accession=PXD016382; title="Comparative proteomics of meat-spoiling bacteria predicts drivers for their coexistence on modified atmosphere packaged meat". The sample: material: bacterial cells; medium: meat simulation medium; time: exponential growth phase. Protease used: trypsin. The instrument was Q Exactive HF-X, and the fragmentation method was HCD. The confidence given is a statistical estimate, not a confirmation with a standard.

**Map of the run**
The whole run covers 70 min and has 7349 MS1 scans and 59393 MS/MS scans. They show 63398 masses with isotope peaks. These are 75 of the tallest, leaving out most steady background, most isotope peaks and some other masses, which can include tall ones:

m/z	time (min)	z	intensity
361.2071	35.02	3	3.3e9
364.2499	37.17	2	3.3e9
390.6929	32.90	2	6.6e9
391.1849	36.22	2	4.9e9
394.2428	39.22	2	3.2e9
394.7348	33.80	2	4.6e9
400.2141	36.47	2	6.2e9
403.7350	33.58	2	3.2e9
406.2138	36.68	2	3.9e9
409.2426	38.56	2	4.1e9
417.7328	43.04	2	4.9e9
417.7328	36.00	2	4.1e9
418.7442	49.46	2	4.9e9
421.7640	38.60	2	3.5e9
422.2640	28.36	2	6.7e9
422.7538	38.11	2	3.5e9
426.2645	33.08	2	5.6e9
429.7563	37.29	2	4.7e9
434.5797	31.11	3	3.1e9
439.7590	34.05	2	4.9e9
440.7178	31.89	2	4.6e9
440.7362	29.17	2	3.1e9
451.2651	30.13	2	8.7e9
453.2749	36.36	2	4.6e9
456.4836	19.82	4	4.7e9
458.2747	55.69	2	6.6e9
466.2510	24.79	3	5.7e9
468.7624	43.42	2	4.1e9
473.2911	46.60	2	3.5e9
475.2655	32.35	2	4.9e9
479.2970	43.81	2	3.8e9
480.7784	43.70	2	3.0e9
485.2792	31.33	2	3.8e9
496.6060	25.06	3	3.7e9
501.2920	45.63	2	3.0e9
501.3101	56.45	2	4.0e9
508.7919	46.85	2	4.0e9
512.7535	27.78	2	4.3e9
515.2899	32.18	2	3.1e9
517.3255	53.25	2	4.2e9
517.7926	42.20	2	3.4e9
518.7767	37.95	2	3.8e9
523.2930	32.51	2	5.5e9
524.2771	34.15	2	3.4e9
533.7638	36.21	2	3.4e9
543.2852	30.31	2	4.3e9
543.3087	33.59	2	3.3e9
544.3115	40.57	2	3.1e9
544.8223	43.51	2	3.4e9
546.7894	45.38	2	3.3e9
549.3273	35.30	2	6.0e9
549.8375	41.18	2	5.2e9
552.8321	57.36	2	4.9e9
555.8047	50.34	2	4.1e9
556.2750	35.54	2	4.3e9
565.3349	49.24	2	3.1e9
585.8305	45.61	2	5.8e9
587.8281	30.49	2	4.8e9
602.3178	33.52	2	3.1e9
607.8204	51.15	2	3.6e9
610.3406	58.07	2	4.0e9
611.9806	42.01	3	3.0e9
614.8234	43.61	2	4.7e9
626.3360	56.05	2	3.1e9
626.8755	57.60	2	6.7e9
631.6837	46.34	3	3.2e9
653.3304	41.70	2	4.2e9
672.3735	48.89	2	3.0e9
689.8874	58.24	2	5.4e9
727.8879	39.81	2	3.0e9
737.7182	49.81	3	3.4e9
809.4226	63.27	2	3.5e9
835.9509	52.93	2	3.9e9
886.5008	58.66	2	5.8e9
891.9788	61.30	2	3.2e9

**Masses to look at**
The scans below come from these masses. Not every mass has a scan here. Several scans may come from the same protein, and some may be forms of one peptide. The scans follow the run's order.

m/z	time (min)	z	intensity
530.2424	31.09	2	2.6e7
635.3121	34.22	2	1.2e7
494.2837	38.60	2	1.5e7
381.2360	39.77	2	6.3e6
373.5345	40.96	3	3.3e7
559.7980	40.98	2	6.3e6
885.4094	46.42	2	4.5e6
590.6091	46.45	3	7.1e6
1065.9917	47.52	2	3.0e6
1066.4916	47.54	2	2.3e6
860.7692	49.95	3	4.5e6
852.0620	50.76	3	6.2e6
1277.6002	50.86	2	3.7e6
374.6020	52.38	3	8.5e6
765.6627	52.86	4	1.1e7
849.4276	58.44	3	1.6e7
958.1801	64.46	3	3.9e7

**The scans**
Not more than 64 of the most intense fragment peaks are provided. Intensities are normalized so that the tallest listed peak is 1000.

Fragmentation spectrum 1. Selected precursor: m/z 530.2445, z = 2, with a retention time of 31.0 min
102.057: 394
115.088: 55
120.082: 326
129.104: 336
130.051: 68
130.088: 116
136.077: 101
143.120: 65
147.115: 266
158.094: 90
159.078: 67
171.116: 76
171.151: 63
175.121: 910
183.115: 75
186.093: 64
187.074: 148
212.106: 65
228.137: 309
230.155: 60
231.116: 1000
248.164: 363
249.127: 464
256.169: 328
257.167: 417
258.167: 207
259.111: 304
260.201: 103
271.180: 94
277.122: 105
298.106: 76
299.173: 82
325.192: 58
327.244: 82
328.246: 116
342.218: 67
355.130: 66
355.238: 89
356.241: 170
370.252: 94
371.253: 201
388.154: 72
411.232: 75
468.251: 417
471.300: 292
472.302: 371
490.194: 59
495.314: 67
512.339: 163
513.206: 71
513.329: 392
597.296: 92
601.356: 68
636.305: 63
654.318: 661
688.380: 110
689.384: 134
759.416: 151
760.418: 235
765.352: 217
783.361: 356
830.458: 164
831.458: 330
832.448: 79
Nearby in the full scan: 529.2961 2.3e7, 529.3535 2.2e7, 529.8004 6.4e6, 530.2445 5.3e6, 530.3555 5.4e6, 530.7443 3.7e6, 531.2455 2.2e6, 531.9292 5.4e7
Rank 1: EFEGEGYTK
Probability: 99%
Matched peaks: 102.057 (a1), 120.082 (imm. F), 129.104 (y1-H2O), 130.088 (y1-NH3), 136.077 (imm. Y), 147.115 (y1), 230.155 (y2-H2O), 248.164 (y2), 249.127 (a2), 259.111 (b2-H2O), 277.122 (b2), 388.154 (b3-H2O), 411.232 (y3), 468.251 (y4), 597.296 (y5), 636.305 (y6-H2O), 654.318 (y6), 765.352 (y7-H2O), 783.361 (y7)

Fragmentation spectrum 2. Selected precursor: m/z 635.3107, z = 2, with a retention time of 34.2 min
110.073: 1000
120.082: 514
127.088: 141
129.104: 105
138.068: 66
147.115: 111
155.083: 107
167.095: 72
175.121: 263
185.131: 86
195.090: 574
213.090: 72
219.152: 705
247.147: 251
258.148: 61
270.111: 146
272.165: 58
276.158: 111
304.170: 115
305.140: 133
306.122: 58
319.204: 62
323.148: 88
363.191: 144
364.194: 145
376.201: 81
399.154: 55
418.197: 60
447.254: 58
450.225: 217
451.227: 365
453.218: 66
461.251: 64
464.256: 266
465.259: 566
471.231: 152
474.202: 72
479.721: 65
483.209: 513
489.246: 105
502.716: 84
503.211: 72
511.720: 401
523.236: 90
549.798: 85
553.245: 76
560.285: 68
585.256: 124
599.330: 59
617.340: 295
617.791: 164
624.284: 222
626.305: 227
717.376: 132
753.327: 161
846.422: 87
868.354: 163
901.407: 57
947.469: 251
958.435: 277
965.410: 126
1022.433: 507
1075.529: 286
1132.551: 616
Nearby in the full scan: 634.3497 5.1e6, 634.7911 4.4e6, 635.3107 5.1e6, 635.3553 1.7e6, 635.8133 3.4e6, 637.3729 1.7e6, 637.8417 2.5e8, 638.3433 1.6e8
Rank 1: HGQTEWNLER
Probability: 99%
Matched peaks: 110.073 (imm. H), 167.095 (a2), 175.121 (y1), 195.090 (b2), 305.140 (b3-H2O), 306.122 (b3-NH3), 323.148 (b3), 553.245 (b5), 626.305 (precursor-H2O^2), 717.376 (y5), 846.422 (y6), 947.469 (y7), 1075.529 (y8), 1132.551 (y9)
Probably mixed in: VFGPDETM[Oxidation]SNR, charge 2, m/z 634.79; its peaks: 247.147 (b2), 304.170 (b3), 376.201 (y3), 523.236 (y4), 624.284 (y5), 753.327 (y6), 868.354 (y7), 965.410 (y8), 1022.433 (y9)

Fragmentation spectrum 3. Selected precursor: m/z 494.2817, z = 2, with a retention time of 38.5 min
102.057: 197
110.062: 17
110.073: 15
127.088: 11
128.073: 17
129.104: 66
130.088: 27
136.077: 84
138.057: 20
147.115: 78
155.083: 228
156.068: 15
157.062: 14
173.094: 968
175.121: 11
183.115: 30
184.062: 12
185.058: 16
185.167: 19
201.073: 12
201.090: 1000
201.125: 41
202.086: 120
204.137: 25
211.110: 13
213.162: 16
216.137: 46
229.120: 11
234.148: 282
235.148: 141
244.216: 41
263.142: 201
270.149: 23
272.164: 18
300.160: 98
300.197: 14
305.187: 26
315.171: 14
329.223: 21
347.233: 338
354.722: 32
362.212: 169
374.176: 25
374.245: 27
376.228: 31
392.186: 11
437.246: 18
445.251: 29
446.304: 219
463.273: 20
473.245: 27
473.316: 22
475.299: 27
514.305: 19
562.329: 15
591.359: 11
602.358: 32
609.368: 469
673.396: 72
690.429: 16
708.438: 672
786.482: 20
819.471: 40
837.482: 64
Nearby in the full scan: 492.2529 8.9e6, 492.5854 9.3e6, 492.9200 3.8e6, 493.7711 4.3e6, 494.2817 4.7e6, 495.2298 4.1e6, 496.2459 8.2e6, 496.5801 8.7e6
Rank 1: SNIAEVGLGK
Probability: 90%
Matched peaks: 102.057 (imm. E), 129.104 (y1-H2O), 130.088 (y1-NH3), 147.115 (y1), 185.058 (b2-NH3), 202.086 (b2), 204.137 (y2), 300.197 (y3-NH3), 315.171 (b3), 374.245 (y4), 473.316 (y5), 602.358 (y6), 673.396 (y7), 786.482 (y8)

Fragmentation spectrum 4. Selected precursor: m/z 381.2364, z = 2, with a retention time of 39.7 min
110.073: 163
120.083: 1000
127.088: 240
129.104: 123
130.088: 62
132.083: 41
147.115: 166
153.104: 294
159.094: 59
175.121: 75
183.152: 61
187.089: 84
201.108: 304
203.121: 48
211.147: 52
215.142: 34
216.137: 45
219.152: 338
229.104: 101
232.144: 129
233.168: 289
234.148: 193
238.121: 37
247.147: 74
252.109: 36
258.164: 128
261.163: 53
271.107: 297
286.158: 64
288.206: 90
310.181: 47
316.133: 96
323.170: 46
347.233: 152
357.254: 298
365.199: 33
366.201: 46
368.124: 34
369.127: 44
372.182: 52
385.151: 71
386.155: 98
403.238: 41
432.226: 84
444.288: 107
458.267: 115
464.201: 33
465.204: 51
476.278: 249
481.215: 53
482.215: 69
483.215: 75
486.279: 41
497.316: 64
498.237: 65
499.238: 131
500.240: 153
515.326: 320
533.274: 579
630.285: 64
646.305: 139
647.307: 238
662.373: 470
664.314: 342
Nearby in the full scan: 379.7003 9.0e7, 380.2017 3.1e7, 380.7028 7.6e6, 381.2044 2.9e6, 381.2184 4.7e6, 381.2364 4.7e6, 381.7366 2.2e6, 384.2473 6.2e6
Rank 1: VFASPLK
Probability: 45%
Also possible: something unlisted 55%
Matched peaks: 120.083 (imm. F), 129.104 (y1-H2O), 130.088 (y1-NH3), 147.115 (y1), 219.152 (a2), 247.147 (b2), 258.164 (y5^2), 357.254 (y3), 444.288 (y4), 497.316 (y5-H2O), 515.326 (y5)

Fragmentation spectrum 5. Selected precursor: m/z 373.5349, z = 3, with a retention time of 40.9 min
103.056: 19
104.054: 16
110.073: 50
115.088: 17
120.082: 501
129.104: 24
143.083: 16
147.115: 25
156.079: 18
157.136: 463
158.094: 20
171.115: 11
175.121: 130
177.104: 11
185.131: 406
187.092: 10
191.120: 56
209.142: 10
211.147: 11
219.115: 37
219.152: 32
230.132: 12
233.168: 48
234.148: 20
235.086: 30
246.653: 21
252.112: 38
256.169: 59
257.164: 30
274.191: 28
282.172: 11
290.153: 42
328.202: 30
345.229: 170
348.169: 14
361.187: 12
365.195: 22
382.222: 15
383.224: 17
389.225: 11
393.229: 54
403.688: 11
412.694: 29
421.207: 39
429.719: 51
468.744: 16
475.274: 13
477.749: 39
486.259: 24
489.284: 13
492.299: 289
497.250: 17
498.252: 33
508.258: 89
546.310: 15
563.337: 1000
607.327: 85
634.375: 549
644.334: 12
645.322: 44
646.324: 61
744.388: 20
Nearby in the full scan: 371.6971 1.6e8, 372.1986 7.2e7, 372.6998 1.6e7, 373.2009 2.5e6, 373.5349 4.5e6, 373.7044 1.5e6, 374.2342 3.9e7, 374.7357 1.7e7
Rank 1: FLNHVDFAR
Probability: 99%
Matched peaks: 110.073 (imm. H), 120.082 (imm. F), 158.094 (y1-NH3), 175.121 (y1), 233.168 (a2), 365.195 (LNH internal), 393.229 (y3), 421.207 (y7-NH3^2), 429.719 (y7^2), 477.749 (y8-NH3^2), 486.259 (y8^2), 508.258 (y4), 607.327 (y5), 744.388 (y6)

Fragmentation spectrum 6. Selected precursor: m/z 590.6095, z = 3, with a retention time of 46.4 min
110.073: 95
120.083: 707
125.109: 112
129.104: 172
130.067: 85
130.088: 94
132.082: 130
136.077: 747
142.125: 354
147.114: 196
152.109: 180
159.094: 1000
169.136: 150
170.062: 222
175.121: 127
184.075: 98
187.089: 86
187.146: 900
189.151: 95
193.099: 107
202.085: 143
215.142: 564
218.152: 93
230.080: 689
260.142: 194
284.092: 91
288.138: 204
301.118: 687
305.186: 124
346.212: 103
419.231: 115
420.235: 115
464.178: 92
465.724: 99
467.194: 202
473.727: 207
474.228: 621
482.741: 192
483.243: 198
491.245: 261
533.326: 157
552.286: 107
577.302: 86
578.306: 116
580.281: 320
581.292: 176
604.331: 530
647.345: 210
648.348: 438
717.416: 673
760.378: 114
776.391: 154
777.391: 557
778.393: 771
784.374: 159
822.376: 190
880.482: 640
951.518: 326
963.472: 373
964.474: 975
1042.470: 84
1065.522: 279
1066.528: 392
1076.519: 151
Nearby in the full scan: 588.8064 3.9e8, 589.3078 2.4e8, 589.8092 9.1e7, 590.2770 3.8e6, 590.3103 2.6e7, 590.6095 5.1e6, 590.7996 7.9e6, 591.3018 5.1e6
Rank 1: HVDDIFGYDETMAQK at M+1
Probability: 90%
Matched peaks: 110.073 (imm. H), 120.083 (imm. F), 129.104 (y1-H2O), 130.088 (y1-NH3), 136.077 (imm. Y), 147.114 (y1), 346.212 (y3), 467.194 (b4), 474.228 (b8^2), 552.286 (a5), 578.306 (y5), 580.281 (b5), 784.374 (b7), 822.376 (y7), 1042.470 (y9)

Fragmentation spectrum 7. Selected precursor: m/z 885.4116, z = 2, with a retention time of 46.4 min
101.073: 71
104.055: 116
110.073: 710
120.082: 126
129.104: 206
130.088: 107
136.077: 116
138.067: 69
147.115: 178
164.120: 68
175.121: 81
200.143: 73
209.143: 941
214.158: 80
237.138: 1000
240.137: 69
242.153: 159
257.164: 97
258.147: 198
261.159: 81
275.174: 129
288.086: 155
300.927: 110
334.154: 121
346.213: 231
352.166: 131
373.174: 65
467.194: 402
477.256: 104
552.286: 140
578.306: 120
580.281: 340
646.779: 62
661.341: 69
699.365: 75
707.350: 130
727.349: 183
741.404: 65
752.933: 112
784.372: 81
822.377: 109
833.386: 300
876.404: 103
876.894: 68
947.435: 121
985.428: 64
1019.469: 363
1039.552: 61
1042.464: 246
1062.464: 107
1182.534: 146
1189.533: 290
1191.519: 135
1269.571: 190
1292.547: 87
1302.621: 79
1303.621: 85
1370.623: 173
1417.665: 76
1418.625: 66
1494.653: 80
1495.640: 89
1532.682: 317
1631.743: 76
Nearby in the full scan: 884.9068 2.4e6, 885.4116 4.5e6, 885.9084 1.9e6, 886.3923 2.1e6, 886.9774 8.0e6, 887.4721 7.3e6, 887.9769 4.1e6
Rank 1: HVDDIFGYDETMAQK at M+1
Probability: 99%
Matched peaks: 101.073 (imm. Q), 104.055 (imm. M), 110.073 (imm. H), 120.082 (imm. F), 129.104 (y1-H2O), 130.088 (y1-NH3), 136.077 (imm. Y), 147.115 (y1), 209.143 (a2), 237.138 (b2), 257.164 (y2-H2O), 258.147 (y2-NH3), 275.174 (y2), 334.154 (b3-H2O), 346.213 (y3), 352.166 (b3), 467.194 (b4), 477.256 (y4), 552.286 (a5), 578.306 (y5), 580.281 (b5), 646.779 (b11^2), 707.350 (y6), 727.349 (b6), 784.372 (b7), 822.377 (y7), 876.404 (precursor-NH3^2), 947.435 (b8), 1042.464 (y9), 1062.464 (b9), 1189.533 (y10), 1191.519 (b10), 1292.547 (b11), 1302.621 (y11), 1303.621 (y11+i), 1417.665 (y12), 1494.653 (b13), 1532.682 (y13), 1631.743 (y14)

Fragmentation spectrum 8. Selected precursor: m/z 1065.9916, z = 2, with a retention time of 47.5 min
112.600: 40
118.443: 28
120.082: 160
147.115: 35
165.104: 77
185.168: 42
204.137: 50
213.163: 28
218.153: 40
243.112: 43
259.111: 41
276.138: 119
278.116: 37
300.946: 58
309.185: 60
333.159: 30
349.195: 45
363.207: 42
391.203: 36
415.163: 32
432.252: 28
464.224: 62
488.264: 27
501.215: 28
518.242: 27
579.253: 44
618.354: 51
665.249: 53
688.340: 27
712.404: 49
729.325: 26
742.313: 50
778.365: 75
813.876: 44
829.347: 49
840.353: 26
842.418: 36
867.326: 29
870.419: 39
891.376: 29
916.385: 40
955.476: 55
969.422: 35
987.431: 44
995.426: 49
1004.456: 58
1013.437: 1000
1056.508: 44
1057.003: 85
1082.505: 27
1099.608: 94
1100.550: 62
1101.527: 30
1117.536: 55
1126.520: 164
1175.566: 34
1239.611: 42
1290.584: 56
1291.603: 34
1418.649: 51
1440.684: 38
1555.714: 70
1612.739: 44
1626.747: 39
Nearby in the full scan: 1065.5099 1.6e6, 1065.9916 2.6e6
Rank 1: FQGGQGDSNLLPSSYDDMAK at M+1
Probability: 99%
Matched peaks: 120.082 (imm. F), 147.115 (y1), 218.153 (y2), 243.112 (QGG internal), 259.111 (b2-NH3), 276.138 (b2), 333.159 (b3), 349.195 (y3), 464.224 (y4), 501.215 (b5-NH3), 518.242 (b5), 579.253 (y5), 665.249 (PSSYDD internal), 742.313 (y6), 778.365 (y14^2), 829.347 (y7), 891.376 (b9), 916.385 (y8), 987.431 (b10-NH3), 995.426 (y9-H2O), 1004.456 (b10), 1013.437 (y9), 1117.536 (b11), 1126.520 (y10), 1239.611 (y11), 1440.684 (y13), 1555.714 (y14), 1612.739 (y15)

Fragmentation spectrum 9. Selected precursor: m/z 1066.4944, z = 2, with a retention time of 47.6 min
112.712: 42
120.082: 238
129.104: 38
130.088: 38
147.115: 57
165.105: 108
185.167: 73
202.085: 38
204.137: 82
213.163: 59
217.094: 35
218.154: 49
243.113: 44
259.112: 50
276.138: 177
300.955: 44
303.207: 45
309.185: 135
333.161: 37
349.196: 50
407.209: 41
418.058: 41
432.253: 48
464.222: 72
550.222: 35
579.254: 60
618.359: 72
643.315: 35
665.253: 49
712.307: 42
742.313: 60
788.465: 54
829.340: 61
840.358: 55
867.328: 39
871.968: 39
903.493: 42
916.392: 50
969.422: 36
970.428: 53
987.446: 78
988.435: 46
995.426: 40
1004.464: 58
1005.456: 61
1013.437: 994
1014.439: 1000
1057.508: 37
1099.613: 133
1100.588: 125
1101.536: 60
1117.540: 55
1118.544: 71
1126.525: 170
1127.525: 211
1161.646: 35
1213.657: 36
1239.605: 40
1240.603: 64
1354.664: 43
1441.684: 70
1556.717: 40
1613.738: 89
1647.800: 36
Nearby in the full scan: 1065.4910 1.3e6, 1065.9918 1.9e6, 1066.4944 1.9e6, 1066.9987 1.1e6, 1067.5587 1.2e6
Rank 1: FQGGQGDSNLLPSSYDDMAK at M+2
Probability: 80%
Also possible: FQGGQGDSN[Deamidated]LLPSSYDDMAK at M+1 20%
The extra dalton could be deamidation or an isotope peak.
Matched peaks, taking the likeliest candidate: 120.082 (imm. F), 129.104 (y1-H2O), 130.088 (y1-NH3), 147.115 (y1), 218.154 (y2), 243.113 (QGG internal), 259.112 (b2-NH3), 276.138 (b2), 333.161 (b3), 349.196 (y3), 464.222 (y4), 550.222 (PSSYD internal), 579.254 (y5), 665.253 (PSSYDD internal), 742.313 (y6), 829.340 (y7), 916.392 (y8), 987.446 (b10-NH3), 995.426 (y9-H2O), 1004.464 (b10), 1013.437 (y9), 1014.439 (y9+i), 1117.540 (b11), 1118.544 (b11+i), 1126.525 (y10), 1127.525 (y10+i), 1239.605 (y11), 1240.603 (y11+i)

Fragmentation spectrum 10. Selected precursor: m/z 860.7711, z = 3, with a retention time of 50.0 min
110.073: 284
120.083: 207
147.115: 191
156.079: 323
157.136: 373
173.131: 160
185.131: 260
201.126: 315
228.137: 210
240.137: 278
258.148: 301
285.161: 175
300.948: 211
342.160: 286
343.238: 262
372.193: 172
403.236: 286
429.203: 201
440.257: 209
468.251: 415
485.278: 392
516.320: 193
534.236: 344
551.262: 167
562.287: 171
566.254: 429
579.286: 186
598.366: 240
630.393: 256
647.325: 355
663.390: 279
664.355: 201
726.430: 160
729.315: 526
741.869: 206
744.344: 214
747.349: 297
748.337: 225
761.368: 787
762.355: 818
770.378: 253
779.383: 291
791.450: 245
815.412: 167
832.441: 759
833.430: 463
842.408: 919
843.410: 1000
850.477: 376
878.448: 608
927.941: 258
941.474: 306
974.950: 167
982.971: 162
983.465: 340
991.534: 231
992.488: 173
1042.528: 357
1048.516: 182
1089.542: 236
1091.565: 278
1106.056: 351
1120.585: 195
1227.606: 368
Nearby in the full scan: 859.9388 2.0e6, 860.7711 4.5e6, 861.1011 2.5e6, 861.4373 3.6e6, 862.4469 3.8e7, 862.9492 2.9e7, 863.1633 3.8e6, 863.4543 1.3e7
Rank 1: ISGLNIQSNNGPSAGQTVLYSHWH
Probability: 65%
Also possible: ISGINIQSNNGPSAGQTVIYSHWH 35%
The sequence fits with Ile and with Leu.
Matched peaks, taking the likeliest candidate: 110.073 (imm. H), 156.079 (y1), 173.131 (a2), 201.126 (b2), 240.137 (b3-H2O), 258.148 (b3), 285.161 (GLN internal), 342.160 (y2), 372.193 (SGLN internal), 468.251 (b5-NH3), 485.278 (b5), 566.254 (y4), 598.366 (b6), 726.430 (b7), 729.315 (y5), 741.869 (y13^2), 761.368 (y14-H2O^2), 770.378 (y14^2), 842.408 (y6), 927.941 (y17^2), 941.474 (y7), 982.971 (y18-H2O^2), 983.465 (y18-NH3^2), 1042.528 (y8), 1048.516 (y19^2), 1227.606 (y10)

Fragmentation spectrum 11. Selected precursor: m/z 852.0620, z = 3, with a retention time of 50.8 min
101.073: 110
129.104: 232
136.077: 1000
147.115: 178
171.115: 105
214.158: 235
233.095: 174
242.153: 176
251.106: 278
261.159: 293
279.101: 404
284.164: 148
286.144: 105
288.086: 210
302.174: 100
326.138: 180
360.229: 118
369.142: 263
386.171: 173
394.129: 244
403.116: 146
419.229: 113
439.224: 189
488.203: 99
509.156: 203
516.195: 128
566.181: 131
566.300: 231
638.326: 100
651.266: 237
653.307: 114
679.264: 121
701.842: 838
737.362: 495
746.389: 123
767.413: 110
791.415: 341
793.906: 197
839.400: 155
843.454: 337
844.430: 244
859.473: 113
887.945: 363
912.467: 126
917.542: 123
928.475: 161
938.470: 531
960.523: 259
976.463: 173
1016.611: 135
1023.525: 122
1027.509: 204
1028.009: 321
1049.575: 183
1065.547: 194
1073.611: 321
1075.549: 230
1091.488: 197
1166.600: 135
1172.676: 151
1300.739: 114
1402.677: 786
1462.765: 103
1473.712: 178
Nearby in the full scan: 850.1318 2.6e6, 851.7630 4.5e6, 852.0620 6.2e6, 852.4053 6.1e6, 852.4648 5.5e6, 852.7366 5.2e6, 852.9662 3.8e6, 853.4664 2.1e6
Rank 1: YDDDGLTSTLAPTIDHSADFSANK
Probability: 90%
Matched peaks: 129.104 (y1-H2O), 136.077 (imm. Y), 147.115 (y1), 171.115 (GL internal), 251.106 (a2), 261.159 (y2), 279.101 (b2), 284.164 (LTS-H2O internal), 286.144 (DGL internal), 288.086 (DDG internal), 302.174 (LTS internal), 394.129 (b3), 403.116 (DDDG internal), 419.229 (y4), 509.156 (b4), 566.181 (b5), 566.300 (y5), 651.266 (a6), 679.264 (b6), 701.842 (y13^2), 737.362 (y14^2), 793.906 (y15^2), 839.400 (y8), 844.430 (y16^2), 887.945 (y17^2), 938.470 (y18^2), 976.463 (y9), 1023.525 (y20^2), 1091.488 (y10), 1402.677 (y13), 1473.712 (y14)

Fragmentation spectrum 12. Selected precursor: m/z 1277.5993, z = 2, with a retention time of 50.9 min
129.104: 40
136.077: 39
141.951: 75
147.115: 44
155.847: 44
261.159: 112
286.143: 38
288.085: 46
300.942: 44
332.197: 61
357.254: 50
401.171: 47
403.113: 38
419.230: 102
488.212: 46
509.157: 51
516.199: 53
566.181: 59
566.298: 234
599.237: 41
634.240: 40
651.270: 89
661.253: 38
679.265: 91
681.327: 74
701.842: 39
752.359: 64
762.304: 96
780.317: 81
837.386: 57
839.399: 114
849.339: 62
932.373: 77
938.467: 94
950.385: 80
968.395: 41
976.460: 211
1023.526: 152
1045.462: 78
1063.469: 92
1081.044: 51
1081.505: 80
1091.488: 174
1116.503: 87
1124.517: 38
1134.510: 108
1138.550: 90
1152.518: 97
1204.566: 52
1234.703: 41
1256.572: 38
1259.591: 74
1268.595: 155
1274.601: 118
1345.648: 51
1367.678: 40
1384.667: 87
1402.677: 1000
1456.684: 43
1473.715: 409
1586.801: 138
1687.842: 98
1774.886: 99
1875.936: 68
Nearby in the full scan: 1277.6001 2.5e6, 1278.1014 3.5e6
The same neutral mass as scan 11, in a different charge state and at about the same time. Recurring here: scan 11's y8, y9, y10, y13, y13^2, y14, y18^2 and y20^2.
Rank 1: YDDDGLTSTLAPTIDHSADFSANK
Probability: 99%
Matched peaks: 129.104 (y1-H2O), 136.077 (imm. Y), 147.115 (y1), 261.159 (y2), 286.143 (DGL internal), 288.085 (DDG internal), 332.197 (y3), 401.171 (DDGL internal), 403.113 (DDDG internal), 419.230 (y4), 509.157 (b4), 566.181 (b5), 566.298 (y5), 651.270 (a6), 661.253 (b6-H2O), 679.265 (b6), 681.327 (y6), 701.842 (y13^2), 752.359 (y7), 762.304 (b7-H2O), 780.317 (b7), 839.399 (y8), 849.339 (b8-H2O), 938.467 (y18^2), 950.385 (b9-H2O), 968.395 (b9), 976.460 (y9), 1023.526 (y20^2), 1063.469 (b10-H2O), 1081.044 (y21^2), 1091.488 (y10), 1124.517 (a11), 1134.510 (b11-H2O), 1138.550 (y22^2), 1152.518 (b11), 1204.566 (y11), 1268.595 (precursor-H2O^2), 1384.667 (y13-H2O), 1402.677 (y13), 1456.684 (y14-NH3), 1473.715 (y14), 1586.801 (y15), 1687.842 (y16), 1774.886 (y17), 1875.936 (y18)

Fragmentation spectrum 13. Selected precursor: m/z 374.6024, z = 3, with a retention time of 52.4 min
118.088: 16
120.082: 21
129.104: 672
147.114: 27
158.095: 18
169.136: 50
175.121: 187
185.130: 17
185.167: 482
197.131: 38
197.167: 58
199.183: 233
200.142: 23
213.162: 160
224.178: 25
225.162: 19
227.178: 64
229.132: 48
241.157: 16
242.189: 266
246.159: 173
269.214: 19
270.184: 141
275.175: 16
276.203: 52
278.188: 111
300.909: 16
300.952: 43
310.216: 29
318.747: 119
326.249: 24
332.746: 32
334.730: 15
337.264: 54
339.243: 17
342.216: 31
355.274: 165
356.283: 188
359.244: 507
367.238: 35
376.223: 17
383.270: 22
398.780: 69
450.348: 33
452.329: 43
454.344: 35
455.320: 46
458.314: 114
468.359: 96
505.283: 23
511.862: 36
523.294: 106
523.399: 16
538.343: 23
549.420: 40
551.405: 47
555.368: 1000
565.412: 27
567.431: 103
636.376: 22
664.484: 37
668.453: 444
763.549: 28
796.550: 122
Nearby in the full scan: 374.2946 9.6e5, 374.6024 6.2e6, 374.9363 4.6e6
Rank 1: VLLKLPVIAR
Probability: 99%
Matched peaks: 158.095 (y1-NH3), 169.136 (PV-CO internal), 175.121 (y1), 185.130 (IA internal), 185.167 (a2), 197.131 (PV internal), 199.183 (LL-CO internal), 213.162 (b2), 227.178 (LL internal), 229.132 (y2-NH3), 242.189 (LK internal), 246.159 (y2), 278.188 (y5^2), 310.216 (LPV internal), 326.249 (b3), 332.746 (b6^2), 334.730 (y6^2), 339.243 (KLP internal), 342.216 (y3-NH3), 355.274 (LLK internal), 359.244 (y3), 398.780 (y7^2), 452.329 (LKLP internal), 454.344 (b4), 455.320 (y8^2), 458.314 (y4), 468.359 (LLKL internal), 511.862 (y9^2), 538.343 (y5-NH3), 549.420 (b5-H2O), 555.368 (y5), 567.431 (b5), 664.484 (b6), 668.453 (y6), 763.549 (b7), 796.550 (y7)

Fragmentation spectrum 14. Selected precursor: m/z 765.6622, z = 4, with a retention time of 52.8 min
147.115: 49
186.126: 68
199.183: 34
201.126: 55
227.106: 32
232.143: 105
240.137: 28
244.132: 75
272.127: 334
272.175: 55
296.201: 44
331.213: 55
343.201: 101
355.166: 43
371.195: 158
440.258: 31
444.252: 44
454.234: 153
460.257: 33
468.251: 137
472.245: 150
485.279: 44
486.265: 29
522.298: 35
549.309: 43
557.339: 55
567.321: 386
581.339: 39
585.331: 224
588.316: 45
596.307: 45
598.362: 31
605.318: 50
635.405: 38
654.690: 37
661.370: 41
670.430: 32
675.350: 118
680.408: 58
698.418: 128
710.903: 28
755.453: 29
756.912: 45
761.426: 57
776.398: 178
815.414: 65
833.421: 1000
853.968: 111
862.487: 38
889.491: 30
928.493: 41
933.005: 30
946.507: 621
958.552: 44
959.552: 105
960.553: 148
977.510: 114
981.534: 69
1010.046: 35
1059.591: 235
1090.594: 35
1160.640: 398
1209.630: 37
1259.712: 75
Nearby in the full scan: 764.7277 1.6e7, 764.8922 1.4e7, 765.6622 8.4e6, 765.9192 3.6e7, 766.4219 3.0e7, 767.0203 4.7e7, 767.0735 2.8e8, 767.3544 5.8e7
Rank 1: ISGLNIQSNNGPSAGQTVLYSHWHLIPR
Probability: 90%
Matched peaks: 201.126 (b2), 240.137 (b3-H2O), 272.175 (y2), 468.251 (b5-NH3), 485.279 (b5), 581.339 (b6-NH3), 596.307 (y9-NH3^2), 598.362 (b6), 635.405 (y5), 654.690 (y17^3), 661.370 (y10^2), 710.903 (y11^2), 761.426 (y12^2), 853.968 (y14^2), 889.491 (y15^2), 933.005 (y16^2), 958.552 (y7), 981.534 (y17^2), 1010.046 (y18^2)

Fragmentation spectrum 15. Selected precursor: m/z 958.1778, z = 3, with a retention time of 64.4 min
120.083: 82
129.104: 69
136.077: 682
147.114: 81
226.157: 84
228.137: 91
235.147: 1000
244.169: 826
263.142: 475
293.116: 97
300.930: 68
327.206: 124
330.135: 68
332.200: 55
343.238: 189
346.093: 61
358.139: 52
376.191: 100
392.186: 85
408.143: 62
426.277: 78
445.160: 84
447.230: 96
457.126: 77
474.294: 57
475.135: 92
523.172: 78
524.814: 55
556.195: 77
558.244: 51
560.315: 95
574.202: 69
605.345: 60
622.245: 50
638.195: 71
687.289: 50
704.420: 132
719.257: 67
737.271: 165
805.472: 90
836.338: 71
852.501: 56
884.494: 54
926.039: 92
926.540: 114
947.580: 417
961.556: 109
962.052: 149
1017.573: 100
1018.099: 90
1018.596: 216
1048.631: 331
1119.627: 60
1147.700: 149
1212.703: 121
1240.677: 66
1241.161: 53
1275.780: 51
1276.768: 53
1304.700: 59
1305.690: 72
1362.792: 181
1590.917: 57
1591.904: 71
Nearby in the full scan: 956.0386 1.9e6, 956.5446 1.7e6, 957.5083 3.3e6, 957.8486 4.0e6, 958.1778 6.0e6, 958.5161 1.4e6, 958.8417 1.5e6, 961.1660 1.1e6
Rank 1: VYEDDDVLAFLDISQVTPGHTLVVPK at M+2
Probability: 99%
Matched peaks: 120.083 (imm. F), 129.104 (y1-H2O), 136.077 (imm. Y), 147.114 (y1), 226.157 (y2-H2O), 228.137 (QV internal), 235.147 (a2), 244.169 (y2), 263.142 (b2), 293.116 (YE internal), 330.135 (DDV internal), 332.200 (LAF internal), 343.238 (y3), 346.093 (DDD internal), 376.191 (FLD internal), 392.186 (b3), 408.143 (YED internal), 445.160 (DDDV internal), 447.230 (AFLD internal), 474.294 (y9^2), 475.135 (EDDD internal), 523.172 (YEDD internal), 524.814 (y10^2), 605.345 (PGHTLV internal), 622.245 (b5), 719.257 (b6-H2O), 737.271 (b6), 836.338 (b7), 852.501 (y16^2), 926.039 (y17^2), 926.540 (y17^2+i), 947.580 (y9), 961.556 (y18^2), 962.052 (y18^2+i), 1018.099 (y19^2), 1018.596 (y19^2+i), 1048.631 (y10), 1147.700 (y11), 1304.700 (y24^2), 1362.792 (y13), 1590.917 (y15)

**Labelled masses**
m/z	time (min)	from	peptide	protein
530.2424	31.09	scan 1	EFEGEGYTK	Histidine phosphatase family protein (A0A9Q3XVZ7)
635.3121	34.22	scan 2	HGQTEWNLER	Histidine phosphatase family protein (A0A9Q3XVZ7)
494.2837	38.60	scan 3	SNIAEVGLGK	Histidine phosphatase family protein (A0A9Q3XVZ7)
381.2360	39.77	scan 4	VFASPLK (only a guess)	Histidine phosphatase family protein (A0A9Q3XVZ7), if the peptide is right
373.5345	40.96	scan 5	FLNHVDFAR	Histidine phosphatase family protein (A0A9Q3XVZ7)
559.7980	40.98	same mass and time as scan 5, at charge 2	FLNHVDFAR	Histidine phosphatase family protein (A0A9Q3XVZ7)
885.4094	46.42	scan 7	HVDDIFGYDETMAQK at M+1	HIT family protein (A0A9Q3XSW8)
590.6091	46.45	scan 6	HVDDIFGYDETMAQK at M+1	HIT family protein (A0A9Q3XSW8)
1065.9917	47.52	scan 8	FQGGQGDSNLLPSSYDDMAK at M+1	Histidine phosphatase family protein (A0A9Q3XVZ7)
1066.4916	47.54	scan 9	FQGGQGDSNLLPSSYDDMAK at M+2 (uncertain)	Histidine phosphatase family protein (A0A9Q3XVZ7)
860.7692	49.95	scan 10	ISGLNIQSNNGPSAGQTVLYSHWH (I or L uncertain)	HIT family protein (A0A9Q3XSW8)
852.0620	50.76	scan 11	YDDDGLTSTLAPTIDHSADFSANK	HIT family protein (A0A9Q3XSW8)
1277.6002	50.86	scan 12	YDDDGLTSTLAPTIDHSADFSANK	HIT family protein (A0A9Q3XSW8)
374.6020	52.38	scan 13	VLLKLPVIAR	HIT family protein (A0A9Q3XSW8)
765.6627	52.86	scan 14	ISGLNIQSNNGPSAGQTVLYSHWHLIPR	HIT family protein (A0A9Q3XSW8)
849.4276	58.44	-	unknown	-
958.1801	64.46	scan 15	VYEDDDVLAFLDISQVTPGHTLVVPK at M+2	HIT family protein (A0A9Q3XSW8)

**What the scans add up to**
- Scans 1, 2, 3, 5, 8 and 9: 5 peptides of Histidine phosphatase family protein (C122C_1798, A0A9Q3XVZ7). These scans cover residues 9-18, 20-39, 43-51, 81-90 and 121-129 of its 217 residues. Scan 4 may belong here too.
- Scans 6, 7, 10, 11, 12, 13, 14 and 15: 6 peptides of HIT family protein (C122C_0291, A0A9Q3XSW8). These scans cover residues 17-42, 44-68 and 77-128 of its 143 residues.